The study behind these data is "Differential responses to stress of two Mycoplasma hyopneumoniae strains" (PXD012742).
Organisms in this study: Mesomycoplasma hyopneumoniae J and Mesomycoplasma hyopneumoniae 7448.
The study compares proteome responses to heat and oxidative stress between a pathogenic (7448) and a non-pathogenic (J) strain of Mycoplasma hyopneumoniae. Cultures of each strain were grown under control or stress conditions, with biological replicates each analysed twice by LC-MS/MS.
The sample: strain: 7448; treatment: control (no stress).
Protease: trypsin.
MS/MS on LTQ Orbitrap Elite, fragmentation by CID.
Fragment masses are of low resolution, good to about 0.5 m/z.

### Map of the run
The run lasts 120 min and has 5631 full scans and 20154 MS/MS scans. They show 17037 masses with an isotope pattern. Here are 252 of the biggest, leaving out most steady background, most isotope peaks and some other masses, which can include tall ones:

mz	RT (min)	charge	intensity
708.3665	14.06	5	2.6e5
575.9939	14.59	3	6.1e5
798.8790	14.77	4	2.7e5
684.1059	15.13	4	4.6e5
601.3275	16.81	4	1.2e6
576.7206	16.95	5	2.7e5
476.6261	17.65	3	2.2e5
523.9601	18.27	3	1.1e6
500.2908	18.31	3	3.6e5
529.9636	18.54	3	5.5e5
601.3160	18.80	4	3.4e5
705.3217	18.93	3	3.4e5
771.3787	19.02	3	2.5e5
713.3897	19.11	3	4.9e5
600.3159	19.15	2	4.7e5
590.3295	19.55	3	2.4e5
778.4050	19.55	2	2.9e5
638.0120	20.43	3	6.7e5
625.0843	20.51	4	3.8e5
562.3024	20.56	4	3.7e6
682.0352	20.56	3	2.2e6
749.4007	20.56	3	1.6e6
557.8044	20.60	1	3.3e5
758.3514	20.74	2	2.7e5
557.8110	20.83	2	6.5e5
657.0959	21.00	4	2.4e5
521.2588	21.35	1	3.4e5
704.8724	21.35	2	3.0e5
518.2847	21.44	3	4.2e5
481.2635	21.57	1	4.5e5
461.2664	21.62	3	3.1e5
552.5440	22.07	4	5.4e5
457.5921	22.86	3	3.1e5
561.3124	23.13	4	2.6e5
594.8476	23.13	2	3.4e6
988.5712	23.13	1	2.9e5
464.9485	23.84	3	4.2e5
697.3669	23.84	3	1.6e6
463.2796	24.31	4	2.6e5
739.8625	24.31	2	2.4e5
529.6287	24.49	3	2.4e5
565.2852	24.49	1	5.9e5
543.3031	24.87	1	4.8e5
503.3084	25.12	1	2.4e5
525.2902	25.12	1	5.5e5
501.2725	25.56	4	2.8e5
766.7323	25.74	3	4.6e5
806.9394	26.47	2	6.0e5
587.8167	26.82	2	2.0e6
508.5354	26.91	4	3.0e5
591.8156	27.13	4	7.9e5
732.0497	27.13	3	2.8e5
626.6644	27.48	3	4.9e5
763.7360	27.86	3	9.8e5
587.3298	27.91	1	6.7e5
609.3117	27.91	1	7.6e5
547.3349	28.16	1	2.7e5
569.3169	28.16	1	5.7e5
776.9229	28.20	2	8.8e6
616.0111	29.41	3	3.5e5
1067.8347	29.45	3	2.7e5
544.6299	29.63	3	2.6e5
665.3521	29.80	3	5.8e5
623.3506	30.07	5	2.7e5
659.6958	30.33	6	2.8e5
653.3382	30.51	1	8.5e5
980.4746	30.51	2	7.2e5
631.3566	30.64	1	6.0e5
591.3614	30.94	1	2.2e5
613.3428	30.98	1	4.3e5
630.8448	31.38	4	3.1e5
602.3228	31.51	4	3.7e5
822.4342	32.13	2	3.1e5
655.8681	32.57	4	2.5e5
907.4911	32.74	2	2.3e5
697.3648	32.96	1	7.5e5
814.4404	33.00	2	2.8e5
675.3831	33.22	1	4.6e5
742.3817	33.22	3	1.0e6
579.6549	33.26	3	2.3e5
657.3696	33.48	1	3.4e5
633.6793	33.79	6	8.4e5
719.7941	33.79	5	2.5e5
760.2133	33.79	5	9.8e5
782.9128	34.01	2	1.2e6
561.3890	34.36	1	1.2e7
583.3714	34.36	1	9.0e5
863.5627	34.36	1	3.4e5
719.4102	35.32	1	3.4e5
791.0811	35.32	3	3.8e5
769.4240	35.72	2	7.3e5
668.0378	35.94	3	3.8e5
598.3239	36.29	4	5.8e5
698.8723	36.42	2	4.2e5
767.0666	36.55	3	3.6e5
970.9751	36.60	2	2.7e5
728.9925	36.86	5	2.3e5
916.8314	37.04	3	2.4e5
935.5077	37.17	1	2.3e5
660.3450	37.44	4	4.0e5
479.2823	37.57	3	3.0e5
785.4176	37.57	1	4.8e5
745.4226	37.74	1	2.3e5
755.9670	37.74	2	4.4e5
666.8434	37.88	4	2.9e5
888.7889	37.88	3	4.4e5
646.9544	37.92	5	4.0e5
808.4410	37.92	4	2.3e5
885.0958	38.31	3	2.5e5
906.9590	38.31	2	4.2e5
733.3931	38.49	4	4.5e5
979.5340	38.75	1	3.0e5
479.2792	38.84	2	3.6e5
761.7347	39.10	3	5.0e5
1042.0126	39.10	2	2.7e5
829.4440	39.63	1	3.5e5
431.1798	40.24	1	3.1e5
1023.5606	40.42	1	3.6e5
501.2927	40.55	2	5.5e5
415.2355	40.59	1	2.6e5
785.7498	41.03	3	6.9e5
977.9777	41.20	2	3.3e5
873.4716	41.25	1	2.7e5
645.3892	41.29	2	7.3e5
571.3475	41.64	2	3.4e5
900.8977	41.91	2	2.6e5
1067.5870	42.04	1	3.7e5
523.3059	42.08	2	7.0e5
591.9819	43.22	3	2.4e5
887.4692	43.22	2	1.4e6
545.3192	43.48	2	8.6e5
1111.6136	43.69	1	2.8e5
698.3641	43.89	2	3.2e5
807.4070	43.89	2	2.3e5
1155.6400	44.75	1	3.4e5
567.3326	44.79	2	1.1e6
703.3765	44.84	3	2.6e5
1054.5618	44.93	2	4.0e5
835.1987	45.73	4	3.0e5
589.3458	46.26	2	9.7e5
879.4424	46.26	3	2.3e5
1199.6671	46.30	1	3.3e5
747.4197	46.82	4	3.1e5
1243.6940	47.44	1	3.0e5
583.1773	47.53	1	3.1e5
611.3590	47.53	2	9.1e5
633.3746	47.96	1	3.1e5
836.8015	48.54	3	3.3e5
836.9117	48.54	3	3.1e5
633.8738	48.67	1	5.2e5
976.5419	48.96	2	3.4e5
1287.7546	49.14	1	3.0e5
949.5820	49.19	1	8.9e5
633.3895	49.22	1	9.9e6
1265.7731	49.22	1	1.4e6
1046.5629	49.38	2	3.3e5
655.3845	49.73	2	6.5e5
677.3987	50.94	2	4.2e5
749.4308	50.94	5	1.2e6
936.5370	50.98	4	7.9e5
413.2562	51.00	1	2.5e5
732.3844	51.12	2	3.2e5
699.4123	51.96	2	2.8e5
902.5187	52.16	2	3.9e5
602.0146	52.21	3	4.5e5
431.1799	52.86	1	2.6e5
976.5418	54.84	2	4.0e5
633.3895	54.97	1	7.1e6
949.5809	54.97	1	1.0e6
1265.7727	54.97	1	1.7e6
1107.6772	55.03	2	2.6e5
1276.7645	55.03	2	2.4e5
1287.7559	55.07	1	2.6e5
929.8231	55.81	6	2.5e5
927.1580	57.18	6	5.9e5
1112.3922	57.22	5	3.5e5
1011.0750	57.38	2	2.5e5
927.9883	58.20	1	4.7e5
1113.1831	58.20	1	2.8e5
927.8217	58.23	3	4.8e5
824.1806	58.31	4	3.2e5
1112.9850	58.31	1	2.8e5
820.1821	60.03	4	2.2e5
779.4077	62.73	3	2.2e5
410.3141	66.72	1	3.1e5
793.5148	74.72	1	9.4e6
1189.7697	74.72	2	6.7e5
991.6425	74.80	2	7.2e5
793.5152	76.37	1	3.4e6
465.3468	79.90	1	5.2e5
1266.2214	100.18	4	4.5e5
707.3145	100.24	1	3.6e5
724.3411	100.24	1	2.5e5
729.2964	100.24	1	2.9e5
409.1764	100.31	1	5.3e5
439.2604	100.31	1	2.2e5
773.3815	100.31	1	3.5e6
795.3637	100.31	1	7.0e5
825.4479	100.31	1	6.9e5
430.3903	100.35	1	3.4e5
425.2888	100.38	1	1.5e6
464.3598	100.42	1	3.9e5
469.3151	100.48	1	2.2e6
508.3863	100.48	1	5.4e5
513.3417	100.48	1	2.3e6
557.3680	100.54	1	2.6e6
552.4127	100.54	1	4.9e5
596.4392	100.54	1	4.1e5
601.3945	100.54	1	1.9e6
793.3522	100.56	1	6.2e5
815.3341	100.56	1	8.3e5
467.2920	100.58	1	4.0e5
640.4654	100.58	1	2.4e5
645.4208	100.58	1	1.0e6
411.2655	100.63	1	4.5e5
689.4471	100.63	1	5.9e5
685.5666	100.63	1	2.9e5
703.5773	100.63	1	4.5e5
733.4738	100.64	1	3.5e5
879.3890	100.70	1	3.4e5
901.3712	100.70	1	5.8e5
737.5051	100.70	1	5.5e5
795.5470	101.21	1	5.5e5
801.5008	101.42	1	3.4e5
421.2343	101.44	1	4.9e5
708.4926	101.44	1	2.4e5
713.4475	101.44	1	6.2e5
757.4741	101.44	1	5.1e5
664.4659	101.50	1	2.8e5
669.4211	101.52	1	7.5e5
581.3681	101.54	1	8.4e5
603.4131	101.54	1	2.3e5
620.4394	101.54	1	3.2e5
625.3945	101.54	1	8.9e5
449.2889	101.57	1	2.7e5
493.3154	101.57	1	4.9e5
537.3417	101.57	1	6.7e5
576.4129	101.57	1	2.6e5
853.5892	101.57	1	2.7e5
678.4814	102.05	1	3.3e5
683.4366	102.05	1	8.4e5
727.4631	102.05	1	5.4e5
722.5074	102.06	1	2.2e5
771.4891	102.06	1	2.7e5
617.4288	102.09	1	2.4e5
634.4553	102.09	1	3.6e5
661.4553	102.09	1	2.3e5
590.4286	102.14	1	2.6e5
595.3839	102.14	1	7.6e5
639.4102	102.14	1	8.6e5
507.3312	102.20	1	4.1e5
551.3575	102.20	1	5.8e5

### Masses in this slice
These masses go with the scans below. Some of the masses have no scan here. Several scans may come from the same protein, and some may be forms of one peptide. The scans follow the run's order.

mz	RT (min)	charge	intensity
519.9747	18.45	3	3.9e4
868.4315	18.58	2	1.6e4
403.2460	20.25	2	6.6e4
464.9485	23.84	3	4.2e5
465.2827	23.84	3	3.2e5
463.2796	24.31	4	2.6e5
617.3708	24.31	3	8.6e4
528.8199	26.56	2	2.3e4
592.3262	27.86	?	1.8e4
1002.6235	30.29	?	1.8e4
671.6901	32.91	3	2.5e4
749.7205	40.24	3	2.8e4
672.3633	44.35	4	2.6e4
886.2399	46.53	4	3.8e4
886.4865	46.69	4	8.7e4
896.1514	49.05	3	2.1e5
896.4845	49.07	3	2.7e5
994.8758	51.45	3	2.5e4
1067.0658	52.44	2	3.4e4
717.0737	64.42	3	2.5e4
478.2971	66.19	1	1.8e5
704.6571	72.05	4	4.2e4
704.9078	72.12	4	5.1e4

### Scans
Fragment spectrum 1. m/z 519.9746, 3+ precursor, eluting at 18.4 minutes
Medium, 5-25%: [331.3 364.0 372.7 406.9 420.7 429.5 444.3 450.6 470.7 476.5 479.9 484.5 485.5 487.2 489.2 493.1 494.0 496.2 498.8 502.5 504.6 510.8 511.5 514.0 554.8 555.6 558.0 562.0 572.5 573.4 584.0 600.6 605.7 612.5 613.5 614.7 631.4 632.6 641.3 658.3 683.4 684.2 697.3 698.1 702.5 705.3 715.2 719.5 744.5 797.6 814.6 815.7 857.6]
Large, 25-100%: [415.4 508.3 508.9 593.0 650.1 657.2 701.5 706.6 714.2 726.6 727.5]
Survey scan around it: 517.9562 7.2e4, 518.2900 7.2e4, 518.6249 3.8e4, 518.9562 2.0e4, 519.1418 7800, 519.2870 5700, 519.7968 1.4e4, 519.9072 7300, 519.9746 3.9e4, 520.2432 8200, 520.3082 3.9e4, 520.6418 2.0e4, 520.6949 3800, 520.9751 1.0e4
Peptide: MNKKELIEQIAIK
How sure: 99%
Close rivals: none in contention
Fragment ions: 331.3: y3, 444.3: y4, 572.5: y5, 701.5: y6, 814.6: y7, 593.0: y10^2, 657.2: y11^2, 714.2: y12^2, 631.4: b5, 744.5: b6, 857.6: b7, 429.5: b7^2, 558.0: b9^2, 614.7: b10^2, 650.1: b11^2, 706.6: b12^2, 797.6: y7-NH3, 514.0: p-H2O^3, 573.4: y5 iso1, 702.5: y6 iso1, 815.7: y7 iso1

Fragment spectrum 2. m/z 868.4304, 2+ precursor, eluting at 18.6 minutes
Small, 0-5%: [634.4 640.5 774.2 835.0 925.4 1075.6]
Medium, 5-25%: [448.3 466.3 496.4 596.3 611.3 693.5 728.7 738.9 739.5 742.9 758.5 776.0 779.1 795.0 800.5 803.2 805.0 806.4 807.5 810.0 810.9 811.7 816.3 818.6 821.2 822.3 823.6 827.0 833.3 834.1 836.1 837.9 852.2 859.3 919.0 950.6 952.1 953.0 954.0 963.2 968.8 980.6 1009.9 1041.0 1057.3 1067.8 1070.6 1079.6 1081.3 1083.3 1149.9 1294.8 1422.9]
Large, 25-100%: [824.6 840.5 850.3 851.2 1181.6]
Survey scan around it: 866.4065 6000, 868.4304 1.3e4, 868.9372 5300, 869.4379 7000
Peptide: NAQQINSLQQDYVSK
How sure: 99%
Close rivals: none in contention
Fragment ions: 496.4: y4, 611.3: y5, 739.5: y6, 980.6: y8, 1067.8: y9, 1181.6: y10, 1294.8: y11, 1422.9: y12, 776.0: y13^2, 859.3: p-H2O^2

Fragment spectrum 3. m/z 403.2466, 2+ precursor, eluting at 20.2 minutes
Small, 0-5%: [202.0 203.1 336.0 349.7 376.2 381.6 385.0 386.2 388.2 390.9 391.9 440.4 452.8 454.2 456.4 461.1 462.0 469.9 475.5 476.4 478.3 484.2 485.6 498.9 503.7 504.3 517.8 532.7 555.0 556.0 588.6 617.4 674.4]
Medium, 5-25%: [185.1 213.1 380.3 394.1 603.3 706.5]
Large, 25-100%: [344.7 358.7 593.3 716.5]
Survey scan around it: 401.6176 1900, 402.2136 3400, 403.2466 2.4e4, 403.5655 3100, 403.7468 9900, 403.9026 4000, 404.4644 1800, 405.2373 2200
Peptide: VLKDFIA
How sure: 98%
Close rivals: none in contention
Fragment ions: 203.1: y2, 593.3: y5, 706.5: y6, 213.1: b2, 603.3: b5, 716.5: b6, 358.7: b6^2, 344.7: y6-H2O^2, 185.1: a2 or y2-H2O, 394.1: p-H2O^2

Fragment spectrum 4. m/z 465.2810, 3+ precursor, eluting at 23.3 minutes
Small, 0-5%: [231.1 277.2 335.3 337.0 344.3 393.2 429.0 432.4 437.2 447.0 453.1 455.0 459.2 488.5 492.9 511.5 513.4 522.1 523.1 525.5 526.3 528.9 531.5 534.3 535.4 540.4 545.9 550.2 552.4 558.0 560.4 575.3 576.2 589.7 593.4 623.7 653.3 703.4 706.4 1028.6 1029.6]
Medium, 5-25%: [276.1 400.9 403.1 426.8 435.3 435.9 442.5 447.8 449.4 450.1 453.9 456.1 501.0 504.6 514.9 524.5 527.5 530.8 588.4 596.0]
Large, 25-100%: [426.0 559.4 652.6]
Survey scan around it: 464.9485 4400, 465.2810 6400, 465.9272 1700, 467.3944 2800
Peptide: FKPSKVLKDFIA isolated at M+1
How sure: 99%
Close rivals: none in contention
Fragment ions: 593.4: y5, 706.4: y6, 559.4: y10^2, 276.1: b2, 588.4: b5, 400.9: b7^2, 652.6: b11^2, 435.3: b11^3, 575.3: y5-H2O, 456.1: b8-H2O^2

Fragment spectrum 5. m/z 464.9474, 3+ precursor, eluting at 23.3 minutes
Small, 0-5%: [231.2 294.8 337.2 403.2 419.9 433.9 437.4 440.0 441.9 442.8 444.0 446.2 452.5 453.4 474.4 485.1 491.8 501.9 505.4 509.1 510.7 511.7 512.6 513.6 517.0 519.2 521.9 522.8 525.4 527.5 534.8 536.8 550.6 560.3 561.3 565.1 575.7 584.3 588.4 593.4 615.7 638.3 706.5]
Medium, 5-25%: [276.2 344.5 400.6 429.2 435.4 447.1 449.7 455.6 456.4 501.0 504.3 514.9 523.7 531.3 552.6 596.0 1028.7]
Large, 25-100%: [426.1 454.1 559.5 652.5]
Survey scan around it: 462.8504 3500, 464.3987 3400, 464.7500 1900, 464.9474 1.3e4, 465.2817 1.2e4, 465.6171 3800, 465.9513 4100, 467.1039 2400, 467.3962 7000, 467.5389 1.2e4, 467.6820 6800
Compared with scan 3, this peptide measures about 587.34 Da heavier. The peaks in common include scan 3's y5 and y6. Moved by the same mass, divided by the ion's charge: that scan's b6^2 to 652.5 (b11^2 here).
Peptide: FKPSKVLKDFIA
How sure: 95%
Close rivals: none in contention
Fragment ions: 593.4: y5, 706.5: y6, 559.5: y10^2, 276.2: b2, 588.4: b5, 344.5: b6^2, 596.0: b10^2, 652.5: b11^2, 435.4: b11^3

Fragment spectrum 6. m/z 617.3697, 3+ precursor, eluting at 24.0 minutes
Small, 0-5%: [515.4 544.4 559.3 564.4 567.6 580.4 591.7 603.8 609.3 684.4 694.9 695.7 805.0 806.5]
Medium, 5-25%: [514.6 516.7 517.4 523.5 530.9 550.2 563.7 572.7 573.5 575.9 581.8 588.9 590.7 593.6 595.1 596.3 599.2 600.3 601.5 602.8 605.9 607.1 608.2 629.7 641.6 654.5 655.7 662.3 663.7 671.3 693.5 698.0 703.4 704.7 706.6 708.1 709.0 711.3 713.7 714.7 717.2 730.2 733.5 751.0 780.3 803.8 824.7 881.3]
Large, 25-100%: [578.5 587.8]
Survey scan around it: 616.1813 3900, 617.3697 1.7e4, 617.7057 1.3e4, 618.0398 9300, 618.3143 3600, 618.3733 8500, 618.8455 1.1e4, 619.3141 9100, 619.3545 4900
Compared with scan 5, this peptide measures about 457.27 Da heavier. Shifted by that mass, divided by the ion's charge: that scan's b2 to 733.5 (b6 here), b11^2 to 881.3 (b15^2 here), b11^3 to 587.8 (b15^3 here).
Peptide: TTVRFKPSKVLKDFIA
How sure: 99%
Close rivals: none in contention
Fragment ions: 733.5: b6, 523.5: b9^2, 751.0: b13^2, 881.3: b15^2, 587.8: b15^3, 824.7: y14^2 or b14^2

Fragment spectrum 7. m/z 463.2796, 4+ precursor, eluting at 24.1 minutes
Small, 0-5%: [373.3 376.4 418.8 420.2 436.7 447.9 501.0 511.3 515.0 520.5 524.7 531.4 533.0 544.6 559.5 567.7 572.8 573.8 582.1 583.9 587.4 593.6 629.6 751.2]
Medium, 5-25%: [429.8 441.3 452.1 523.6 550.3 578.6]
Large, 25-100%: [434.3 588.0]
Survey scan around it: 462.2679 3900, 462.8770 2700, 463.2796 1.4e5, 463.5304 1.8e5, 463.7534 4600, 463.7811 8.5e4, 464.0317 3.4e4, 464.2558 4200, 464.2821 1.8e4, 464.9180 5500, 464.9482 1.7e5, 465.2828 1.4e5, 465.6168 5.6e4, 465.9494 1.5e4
Peptide: TTVRFKPSKVLKDFIA
How sure: 99%
Close rivals: none in contention
Fragment ions: 559.5: y10^2, 583.9: y15^3, 523.6: b9^2, 588.0: b15^3, 441.3: b4-NH3

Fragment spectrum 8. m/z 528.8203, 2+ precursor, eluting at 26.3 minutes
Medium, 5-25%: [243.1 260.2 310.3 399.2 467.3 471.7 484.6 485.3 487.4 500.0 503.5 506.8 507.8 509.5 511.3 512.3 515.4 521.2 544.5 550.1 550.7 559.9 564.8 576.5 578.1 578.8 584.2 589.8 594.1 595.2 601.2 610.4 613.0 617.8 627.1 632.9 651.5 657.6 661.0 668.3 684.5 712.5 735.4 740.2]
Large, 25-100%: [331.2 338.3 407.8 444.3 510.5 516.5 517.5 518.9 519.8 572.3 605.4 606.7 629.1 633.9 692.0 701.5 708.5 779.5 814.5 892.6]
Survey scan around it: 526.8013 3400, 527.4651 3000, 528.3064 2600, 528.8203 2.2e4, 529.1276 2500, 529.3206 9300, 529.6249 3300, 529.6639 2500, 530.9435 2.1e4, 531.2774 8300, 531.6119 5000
Relative to scan 1, the neutral mass is about 501.28 Da lighter. The peaks in common include that scan's y3, y4, y5, y6 and y7. Moved by the same mass: scan 1's b6 to 243.1 (b2 here).
Peptide: ELIEQIAIK
How sure: 99%
Close rivals: none in contention
Fragment ions: 260.2: y2, 331.2: y3, 444.3: y4, 572.3: y5, 701.5: y6, 814.5: y7, 407.8: y7^2, 243.1: b2, 485.3: b4, 467.3: b4-H2O, 519.8: p-H2O^2

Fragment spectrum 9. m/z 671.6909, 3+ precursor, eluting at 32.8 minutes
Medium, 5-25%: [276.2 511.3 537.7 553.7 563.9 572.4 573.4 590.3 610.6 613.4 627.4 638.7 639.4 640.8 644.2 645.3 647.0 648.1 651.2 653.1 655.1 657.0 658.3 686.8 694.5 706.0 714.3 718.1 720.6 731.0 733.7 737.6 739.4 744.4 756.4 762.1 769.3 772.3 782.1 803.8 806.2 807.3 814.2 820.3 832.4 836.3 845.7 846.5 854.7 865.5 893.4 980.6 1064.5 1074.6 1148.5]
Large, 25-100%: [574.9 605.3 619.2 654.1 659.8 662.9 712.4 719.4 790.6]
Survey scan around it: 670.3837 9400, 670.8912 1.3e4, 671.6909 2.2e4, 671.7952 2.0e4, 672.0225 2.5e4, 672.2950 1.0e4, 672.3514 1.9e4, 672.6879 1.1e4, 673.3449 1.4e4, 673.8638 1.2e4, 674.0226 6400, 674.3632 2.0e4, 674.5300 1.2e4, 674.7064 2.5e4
Peptide: GTFQGVFKPASSSFNPLTK
How sure: 99%
Close rivals: none in contention
Fragment ions: 572.4: y5, 719.4: y6, 806.2: y7, 893.4: y8, 980.6: y9, 1148.5: y11, 574.9: y11^2, 712.4: y13^2, 762.1: y14^2, 790.6: y15^2, 854.7: y16^2, 619.2: y17^3, 590.3: b6, 737.6: b7, 865.5: b8, 648.1: b13^2, 769.3: b15-H2O^2, 638.7: y12^2 or b13-H2O^2, 573.4: y5 iso1, 807.3: y7 iso1

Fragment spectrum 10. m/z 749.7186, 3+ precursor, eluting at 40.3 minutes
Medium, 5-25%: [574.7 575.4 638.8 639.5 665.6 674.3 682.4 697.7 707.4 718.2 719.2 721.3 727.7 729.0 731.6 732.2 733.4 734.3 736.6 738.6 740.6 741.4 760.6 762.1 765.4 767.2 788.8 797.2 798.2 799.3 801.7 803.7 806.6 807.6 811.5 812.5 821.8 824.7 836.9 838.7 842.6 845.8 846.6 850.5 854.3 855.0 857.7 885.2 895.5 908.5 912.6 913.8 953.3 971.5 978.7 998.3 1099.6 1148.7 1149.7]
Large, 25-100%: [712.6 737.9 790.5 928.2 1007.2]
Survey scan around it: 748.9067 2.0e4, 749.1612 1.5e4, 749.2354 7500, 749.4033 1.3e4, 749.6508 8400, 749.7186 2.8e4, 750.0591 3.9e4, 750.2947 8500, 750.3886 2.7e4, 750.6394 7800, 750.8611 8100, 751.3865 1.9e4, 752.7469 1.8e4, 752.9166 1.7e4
Against scan 9, the neutral mass is about 234.08 Da heavier. The peaks in common include that scan's y11, y14^2 and y15^2. Shifted by that mass: that scan's b7 to 971.5 (b9 here), b8 to 1099.6 (b10 here).
Peptide: SFGTFQGVFKPASSSFNPLTK
How sure: 99%
Close rivals: none in contention
Fragment ions: 1148.7: y11, 638.8: y12^2, 762.1: y14^2, 790.5: y15^2, 928.2: y17^2, 978.7: y18^2, 1007.2: y19^2, 971.5: b9, 1099.6: b10, 721.3: b14^2, 838.7: b16^2, 895.5: b17^2, 712.6: y13^2 or b14-H2O^2, 1149.7: y11 iso1

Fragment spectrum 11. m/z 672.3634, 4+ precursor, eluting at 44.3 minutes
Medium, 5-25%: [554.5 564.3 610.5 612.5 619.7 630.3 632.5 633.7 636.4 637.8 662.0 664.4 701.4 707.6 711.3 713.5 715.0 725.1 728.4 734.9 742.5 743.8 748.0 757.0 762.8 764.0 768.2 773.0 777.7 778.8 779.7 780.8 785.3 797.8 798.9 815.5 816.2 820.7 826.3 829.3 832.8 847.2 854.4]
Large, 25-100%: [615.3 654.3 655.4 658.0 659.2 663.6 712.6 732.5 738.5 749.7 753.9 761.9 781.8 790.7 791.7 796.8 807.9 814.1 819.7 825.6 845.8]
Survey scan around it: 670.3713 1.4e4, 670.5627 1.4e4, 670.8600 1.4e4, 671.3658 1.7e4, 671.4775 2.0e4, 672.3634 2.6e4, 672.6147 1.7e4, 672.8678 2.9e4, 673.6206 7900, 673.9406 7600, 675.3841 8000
Peptide: LVINSFGTFQGVFKPASSSFNPLTK
How sure: 90%
Close rivals: none in contention
Fragment ions: 712.6: y13^2, 790.7: y15^2, 825.6: y23^3, 632.5: b12^2

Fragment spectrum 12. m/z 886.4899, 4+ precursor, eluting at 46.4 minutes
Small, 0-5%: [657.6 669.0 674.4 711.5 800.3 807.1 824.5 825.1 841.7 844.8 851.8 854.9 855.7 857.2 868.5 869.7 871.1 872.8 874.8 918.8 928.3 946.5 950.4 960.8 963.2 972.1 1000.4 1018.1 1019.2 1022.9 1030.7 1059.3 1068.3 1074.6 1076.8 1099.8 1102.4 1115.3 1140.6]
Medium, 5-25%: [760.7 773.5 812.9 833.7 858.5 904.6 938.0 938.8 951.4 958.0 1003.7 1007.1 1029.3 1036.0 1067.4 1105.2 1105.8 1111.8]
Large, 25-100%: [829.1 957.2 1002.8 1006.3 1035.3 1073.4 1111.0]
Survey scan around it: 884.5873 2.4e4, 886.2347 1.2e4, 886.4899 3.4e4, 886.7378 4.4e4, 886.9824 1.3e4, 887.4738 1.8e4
Peptide: LVINSFGTFQGVFKPASSSFNPLTKTQITVN(deam)AK
How sure: 35%
Close rivals: LVINSFGTFQGVFKPASSSFNPLTKTQ(deam)ITVNAK (confidence 25%); LVINSFGTFQGVFKPASSSFNPLTKTQITVNAK isolated at M+1 (confidence 15%); LVINSFGTFQGVFKPASSSFN(deam)PLTKTQITVNAK (confidence 5%)
Fragment ions (top candidate): 1002.8: y19^2, 1067.4: y20^2, 904.6: y25^3, 957.2: y27^3, 1006.3: y28^3, 1035.3: y29^3, 1073.4: y30^3, 1111.0: y31^3, 674.4: b6

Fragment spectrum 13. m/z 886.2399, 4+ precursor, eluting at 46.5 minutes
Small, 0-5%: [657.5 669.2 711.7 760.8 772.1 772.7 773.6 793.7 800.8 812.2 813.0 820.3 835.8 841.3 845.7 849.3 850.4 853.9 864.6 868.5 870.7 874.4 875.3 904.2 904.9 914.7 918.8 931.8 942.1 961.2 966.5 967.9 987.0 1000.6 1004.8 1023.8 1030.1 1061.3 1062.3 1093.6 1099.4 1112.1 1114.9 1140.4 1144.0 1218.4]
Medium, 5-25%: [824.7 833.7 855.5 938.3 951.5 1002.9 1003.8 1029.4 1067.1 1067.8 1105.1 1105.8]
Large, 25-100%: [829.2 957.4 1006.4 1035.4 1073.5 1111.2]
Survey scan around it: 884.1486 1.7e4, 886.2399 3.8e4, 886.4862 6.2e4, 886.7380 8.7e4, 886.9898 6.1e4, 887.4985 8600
Peptide: LVINSFGTFQGVFKPASSSFNPLTKTQITVNAK
How sure: 99%
Close rivals: none in contention
Fragment ions: 874.4: y8, 1002.9: y19^2, 1140.4: y21^2, 938.3: y26^3, 1006.4: y28^3, 853.9: b16^2

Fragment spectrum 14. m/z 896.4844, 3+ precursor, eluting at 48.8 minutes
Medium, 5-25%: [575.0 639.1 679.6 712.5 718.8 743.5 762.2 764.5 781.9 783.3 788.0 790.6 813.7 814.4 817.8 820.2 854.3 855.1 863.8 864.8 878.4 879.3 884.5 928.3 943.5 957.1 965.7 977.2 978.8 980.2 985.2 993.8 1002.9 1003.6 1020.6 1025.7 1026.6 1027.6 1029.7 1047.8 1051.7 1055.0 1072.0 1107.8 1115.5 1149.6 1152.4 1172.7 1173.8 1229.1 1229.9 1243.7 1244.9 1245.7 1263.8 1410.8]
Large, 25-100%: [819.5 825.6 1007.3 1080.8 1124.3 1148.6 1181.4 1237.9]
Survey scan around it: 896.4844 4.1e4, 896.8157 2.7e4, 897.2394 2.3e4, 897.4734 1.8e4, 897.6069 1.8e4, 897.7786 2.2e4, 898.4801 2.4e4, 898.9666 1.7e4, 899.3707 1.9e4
Peptide: LVINSFGTFQGVFKPASSSFNPLTK isolated at M+1
How sure: 95%
Close rivals: none in contention
Fragment ions: 1051.7: y10, 1148.6: y11, 575.0: y11^2, 639.1: y12^2, 712.5: y13^2, 762.2: y14^2, 790.6: y15^2, 928.3: y17^2, 978.8: y18^2, 1007.3: y19^2, 1080.8: y20^2, 1124.3: y21^2, 1181.4: y22^2, 1237.9: y23^2, 825.6: y23^3, 1107.8: b10, 1263.8: b12, 1410.8: b13, 814.4: b8-H2O, 1245.7: b12-H2O, 854.3: b16^2 or y16^2, 1149.6: y11 iso1

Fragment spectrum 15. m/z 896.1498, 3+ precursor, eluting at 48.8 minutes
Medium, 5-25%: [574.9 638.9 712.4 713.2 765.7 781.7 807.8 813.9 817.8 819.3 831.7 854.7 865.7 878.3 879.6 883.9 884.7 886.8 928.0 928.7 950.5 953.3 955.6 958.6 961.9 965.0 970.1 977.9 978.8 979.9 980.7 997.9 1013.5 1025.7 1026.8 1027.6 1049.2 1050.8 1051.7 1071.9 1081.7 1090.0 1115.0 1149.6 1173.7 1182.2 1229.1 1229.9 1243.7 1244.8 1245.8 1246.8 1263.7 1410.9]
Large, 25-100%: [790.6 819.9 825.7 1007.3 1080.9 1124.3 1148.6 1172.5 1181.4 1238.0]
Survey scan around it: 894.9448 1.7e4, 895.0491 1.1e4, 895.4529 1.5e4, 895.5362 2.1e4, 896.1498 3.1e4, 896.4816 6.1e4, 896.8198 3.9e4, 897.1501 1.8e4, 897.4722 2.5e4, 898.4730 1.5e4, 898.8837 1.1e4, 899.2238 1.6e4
Same neutral mass as scan 11, at another charge, but 5 min later. Shared peaks include that scan's y13^2, y15^2 and y23^3.
Peptide: LVINSFGTFQGVFKPASSSFNPLTK
How sure: 99%
Close rivals: none in contention
Fragment ions: 1051.7: y10, 1148.6: y11, 574.9: y11^2, 638.9: y12^2, 712.4: y13^2, 790.6: y15^2, 854.7: y16^2, 928.0: y17^2, 978.8: y18^2, 1007.3: y19^2, 1080.9: y20^2, 1124.3: y21^2, 1181.4: y22^2, 1238.0: y23^2, 825.7: y23^3, 1263.7: b12, 1410.9: b13, 1049.2: b20-H2O^2, 1149.6: y11 iso1

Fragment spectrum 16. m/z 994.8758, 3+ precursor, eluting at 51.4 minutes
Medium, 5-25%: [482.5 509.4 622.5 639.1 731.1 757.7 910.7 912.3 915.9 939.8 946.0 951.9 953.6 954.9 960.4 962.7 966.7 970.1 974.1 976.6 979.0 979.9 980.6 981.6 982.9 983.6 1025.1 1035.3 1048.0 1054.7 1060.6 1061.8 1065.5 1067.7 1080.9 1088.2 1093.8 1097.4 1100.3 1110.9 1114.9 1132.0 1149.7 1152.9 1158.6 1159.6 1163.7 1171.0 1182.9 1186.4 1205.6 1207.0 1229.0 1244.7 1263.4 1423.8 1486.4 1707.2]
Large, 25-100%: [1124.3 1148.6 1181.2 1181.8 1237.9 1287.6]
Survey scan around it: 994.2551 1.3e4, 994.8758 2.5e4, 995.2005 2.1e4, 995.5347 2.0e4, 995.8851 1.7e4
Against scan 15, the neutral mass is about 296.18 Da heavier. The peaks in common include scan 15's y11, y18^2, y21^2, y22^2 and y23^2.
Peptide: (pyro)-QGKLVINSFGTFQGVFKPASSSFNPLTK
How sure: 99%
Close rivals: none in contention
Fragment ions: 980.6: y9, 1148.6: y11, 1423.8: y13, 979.0: y18^2, 1124.3: y21^2, 1181.2: y22^2, 1237.9: y23^2, 1287.6: y24^2, 509.4: b5, 622.5: b6, 731.1: b14^2, 966.7: b18^2, 1263.4: b24^2, 953.6: b9-NH3, 1149.7: y11 iso1

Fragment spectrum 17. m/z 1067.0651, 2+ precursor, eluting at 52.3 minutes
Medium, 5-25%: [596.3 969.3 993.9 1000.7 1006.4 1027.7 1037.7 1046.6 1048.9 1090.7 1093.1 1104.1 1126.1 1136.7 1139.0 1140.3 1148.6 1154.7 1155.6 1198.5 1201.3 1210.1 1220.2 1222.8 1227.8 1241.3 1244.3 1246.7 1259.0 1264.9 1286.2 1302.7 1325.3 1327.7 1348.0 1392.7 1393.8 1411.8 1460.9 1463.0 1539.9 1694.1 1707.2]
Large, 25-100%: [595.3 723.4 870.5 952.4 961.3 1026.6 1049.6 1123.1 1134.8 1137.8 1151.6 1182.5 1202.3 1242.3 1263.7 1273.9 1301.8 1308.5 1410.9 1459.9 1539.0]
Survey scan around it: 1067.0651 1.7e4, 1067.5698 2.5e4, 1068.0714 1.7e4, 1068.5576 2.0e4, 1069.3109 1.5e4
Against scan 15, this peptide measures about 553.31 Da lighter. The peaks in common include that scan's b12 and b13. Shifted by that mass, divided by the ion's charge: that scan's y11 to 595.3 (y6 here), y23^2 to 961.3 (y18^2 here).
Peptide: LVINSFGTFQGVFKPASSSF
How sure: 99%
Close rivals: none in contention
Fragment ions: 595.3: y6, 723.4: y7, 870.5: y8, 1026.6: y10, 1154.7: y11, 1301.8: y12, 1459.9: y14, 1694.1: y16, 961.3: y18^2, 1263.7: b12, 1410.9: b13, 1539.0: b14, 1707.2: b16, 1090.7: b10-NH3, 1246.7: b12-NH3, 1136.7: y11-H2O or a11, 596.3: y6 iso1, 1027.7: y10 iso1, 1264.9: b12 iso1, 1302.7: y12 iso1, 1411.8: b13 iso1, 1460.9: y14 iso1, 1539.9: b14 iso1

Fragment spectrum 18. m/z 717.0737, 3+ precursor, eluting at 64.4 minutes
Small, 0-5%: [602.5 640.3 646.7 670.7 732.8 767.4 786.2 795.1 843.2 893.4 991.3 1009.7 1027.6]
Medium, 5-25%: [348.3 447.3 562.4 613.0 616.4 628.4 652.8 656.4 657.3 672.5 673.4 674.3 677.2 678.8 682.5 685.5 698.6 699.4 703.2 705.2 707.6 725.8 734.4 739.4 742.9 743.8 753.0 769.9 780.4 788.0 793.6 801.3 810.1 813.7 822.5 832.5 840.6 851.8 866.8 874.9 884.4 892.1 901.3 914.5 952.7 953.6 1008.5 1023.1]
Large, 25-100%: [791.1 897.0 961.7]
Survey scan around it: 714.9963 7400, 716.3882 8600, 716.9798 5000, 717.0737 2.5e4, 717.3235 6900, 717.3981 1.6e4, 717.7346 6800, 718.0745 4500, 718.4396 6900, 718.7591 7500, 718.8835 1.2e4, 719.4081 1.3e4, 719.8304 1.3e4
Peptide: NIELVLNEFFGITADVVKK
How sure: 90%
Close rivals: none in contention
Fragment ions: 613.0: y11^2, 734.4: y13^2, 791.1: y14^2, 840.6: y15^2, 897.0: y16^2, 961.7: y17^2, 682.5: b6

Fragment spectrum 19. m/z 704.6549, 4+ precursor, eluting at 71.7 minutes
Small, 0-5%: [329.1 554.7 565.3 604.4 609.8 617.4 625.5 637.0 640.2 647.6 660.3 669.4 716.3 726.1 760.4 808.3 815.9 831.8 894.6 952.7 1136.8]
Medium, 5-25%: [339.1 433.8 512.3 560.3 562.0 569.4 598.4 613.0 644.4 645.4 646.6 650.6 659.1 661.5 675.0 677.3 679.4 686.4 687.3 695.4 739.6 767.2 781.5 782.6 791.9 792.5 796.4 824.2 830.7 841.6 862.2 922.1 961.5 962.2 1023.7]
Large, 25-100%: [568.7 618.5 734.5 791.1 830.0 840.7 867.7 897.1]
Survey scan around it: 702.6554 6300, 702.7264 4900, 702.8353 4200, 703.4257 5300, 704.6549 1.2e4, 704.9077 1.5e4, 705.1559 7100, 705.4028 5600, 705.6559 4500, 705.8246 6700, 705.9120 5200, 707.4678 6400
Compared with scan 18, the neutral mass is about 666.39 Da heavier. Recurring here: that scan's y13^2, y14^2, y15^2, y16^2 and y17^2.
Peptide: TNLPIKNIELVLNEFFGITADVVKK
How sure: 99%
Close rivals: none in contention
Fragment ions: 659.1: y6, 760.4: y7, 677.3: y12^2, 734.5: y13^2, 791.1: y14^2, 840.7: y15^2, 897.1: y16^2, 961.5: y17^2, 830.0: y22^3, 867.7: y23^3, 329.1: b3, 781.5: b7, 894.6: b8, 1023.7: b9, 1136.8: b10, 568.7: b10^2, 618.5: b11^2, 675.0: b12^2, 660.3: y6 iso1

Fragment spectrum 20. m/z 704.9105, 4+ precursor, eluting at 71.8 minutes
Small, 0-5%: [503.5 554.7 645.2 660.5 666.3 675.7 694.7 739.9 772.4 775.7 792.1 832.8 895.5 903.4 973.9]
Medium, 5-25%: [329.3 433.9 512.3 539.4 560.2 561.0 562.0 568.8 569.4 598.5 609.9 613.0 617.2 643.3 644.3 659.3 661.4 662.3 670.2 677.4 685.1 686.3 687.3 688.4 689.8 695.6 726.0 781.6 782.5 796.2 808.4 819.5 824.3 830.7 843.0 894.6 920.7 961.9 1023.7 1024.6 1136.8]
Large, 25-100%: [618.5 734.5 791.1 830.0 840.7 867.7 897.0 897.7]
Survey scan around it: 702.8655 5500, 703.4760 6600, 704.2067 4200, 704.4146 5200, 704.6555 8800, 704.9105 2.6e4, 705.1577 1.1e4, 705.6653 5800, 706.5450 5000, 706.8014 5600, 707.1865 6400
Peptide: TNLPIKNIELVLNEFFGITADVVKK isolated at M+1
How sure: 95%
Close rivals: none in contention
Fragment ions: 659.3: y6, 613.0: y11^2, 677.4: y12^2, 734.5: y13^2, 791.1: y14^2, 840.7: y15^2, 897.0: y16^2, 598.5: y16^3, 961.9: y17^2, 830.0: y22^3, 867.7: y23^3, 329.3: b3, 781.6: b7, 894.6: b8, 1023.7: b9, 1136.8: b10, 568.8: b10^2, 618.5: b11^2, 895.5: b8 iso1, 1024.6: b9 iso1

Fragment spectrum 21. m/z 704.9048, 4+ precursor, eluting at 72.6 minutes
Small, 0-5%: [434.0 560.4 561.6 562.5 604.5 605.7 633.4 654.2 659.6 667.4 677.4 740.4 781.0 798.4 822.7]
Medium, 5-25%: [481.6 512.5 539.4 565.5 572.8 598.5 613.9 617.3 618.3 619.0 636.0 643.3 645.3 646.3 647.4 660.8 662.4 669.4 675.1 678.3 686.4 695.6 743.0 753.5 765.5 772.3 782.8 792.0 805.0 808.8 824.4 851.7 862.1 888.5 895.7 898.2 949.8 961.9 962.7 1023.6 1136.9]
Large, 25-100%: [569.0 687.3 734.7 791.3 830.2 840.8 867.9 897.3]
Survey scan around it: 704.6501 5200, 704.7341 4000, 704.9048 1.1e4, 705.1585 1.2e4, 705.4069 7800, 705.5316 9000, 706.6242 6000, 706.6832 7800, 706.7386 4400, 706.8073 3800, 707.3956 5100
Relative to scan 19, the neutral mass is about 1.00 Da heavier. Recurring here: that scan's y12^2, y13^2, y14^2, y15^2, y16^2, y17^2, y22^3 and y23^3.
Peptide: TNLPIKNIELVLN(deam)EFFGITADVVKK
How sure: 85%
Close rivals: TNLPIKNIELVLNEFFGITADVVKK isolated at M+1 (confidence 5%)
Fragment ions (top candidate): 677.4: y12^2, 734.7: y13^2, 791.3: y14^2, 840.8: y15^2, 897.3: y16^2, 961.9: y17^2, 830.2: y22^3, 867.9: y23^3, 667.4: b6, 1023.6: b9, 512.5: b9^2, 569.0: b10^2, 618.3: b11^2, 675.1: b12^2

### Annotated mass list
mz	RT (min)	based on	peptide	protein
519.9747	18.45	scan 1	MNKKELIEQIAIK	himA
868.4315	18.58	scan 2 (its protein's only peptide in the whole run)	NAQQINSLQQDYVSK	Lipoprotein (Q4A8E8) (rests on one peptide)
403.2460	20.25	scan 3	VLKDFIA	himA
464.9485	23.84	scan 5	FKPSKVLKDFIA	himA
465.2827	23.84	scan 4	FKPSKVLKDFIA isolated at M+1	himA
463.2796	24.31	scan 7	TTVRFKPSKVLKDFIA	himA
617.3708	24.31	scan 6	TTVRFKPSKVLKDFIA	himA
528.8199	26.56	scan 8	ELIEQIAIK	himA
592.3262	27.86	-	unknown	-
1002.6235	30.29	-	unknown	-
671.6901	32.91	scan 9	GTFQGVFKPASSSFNPLTK	himA
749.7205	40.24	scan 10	SFGTFQGVFKPASSSFNPLTK	himA
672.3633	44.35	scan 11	LVINSFGTFQGVFKPASSSFNPLTK	himA
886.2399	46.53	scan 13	LVINSFGTFQGVFKPASSSFNPLTKTQITVNAK	himA
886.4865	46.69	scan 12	LVINSFGTFQGVFKPASSSFNPLTKTQITVN(deam)AK (only a guess)	himA, if the peptide is right
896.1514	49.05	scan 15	LVINSFGTFQGVFKPASSSFNPLTK	himA
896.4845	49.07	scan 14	LVINSFGTFQGVFKPASSSFNPLTK isolated at M+1	himA
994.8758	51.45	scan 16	(pyro)-QGKLVINSFGTFQGVFKPASSSFNPLTK	himA
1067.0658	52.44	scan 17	LVINSFGTFQGVFKPASSSF	himA
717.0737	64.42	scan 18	NIELVLNEFFGITADVVKK	himA
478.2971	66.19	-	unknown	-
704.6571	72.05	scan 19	TNLPIKNIELVLNEFFGITADVVKK	himA
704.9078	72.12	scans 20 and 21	TNLPIKNIELVLNEFFGITADVVKK isolated at M+1	himA

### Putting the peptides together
- Scans 1, 3, 4, 5, 6, 7, 8, 9, 10, 11, 13, 14, 15, 16, 17, 18, 19, 20 and 21: 13 peptides of Viral histone-like protein (himA, Q4A8U1). These scans cover residues 7-96 of its 96 residues. Scan 12 may belong here too.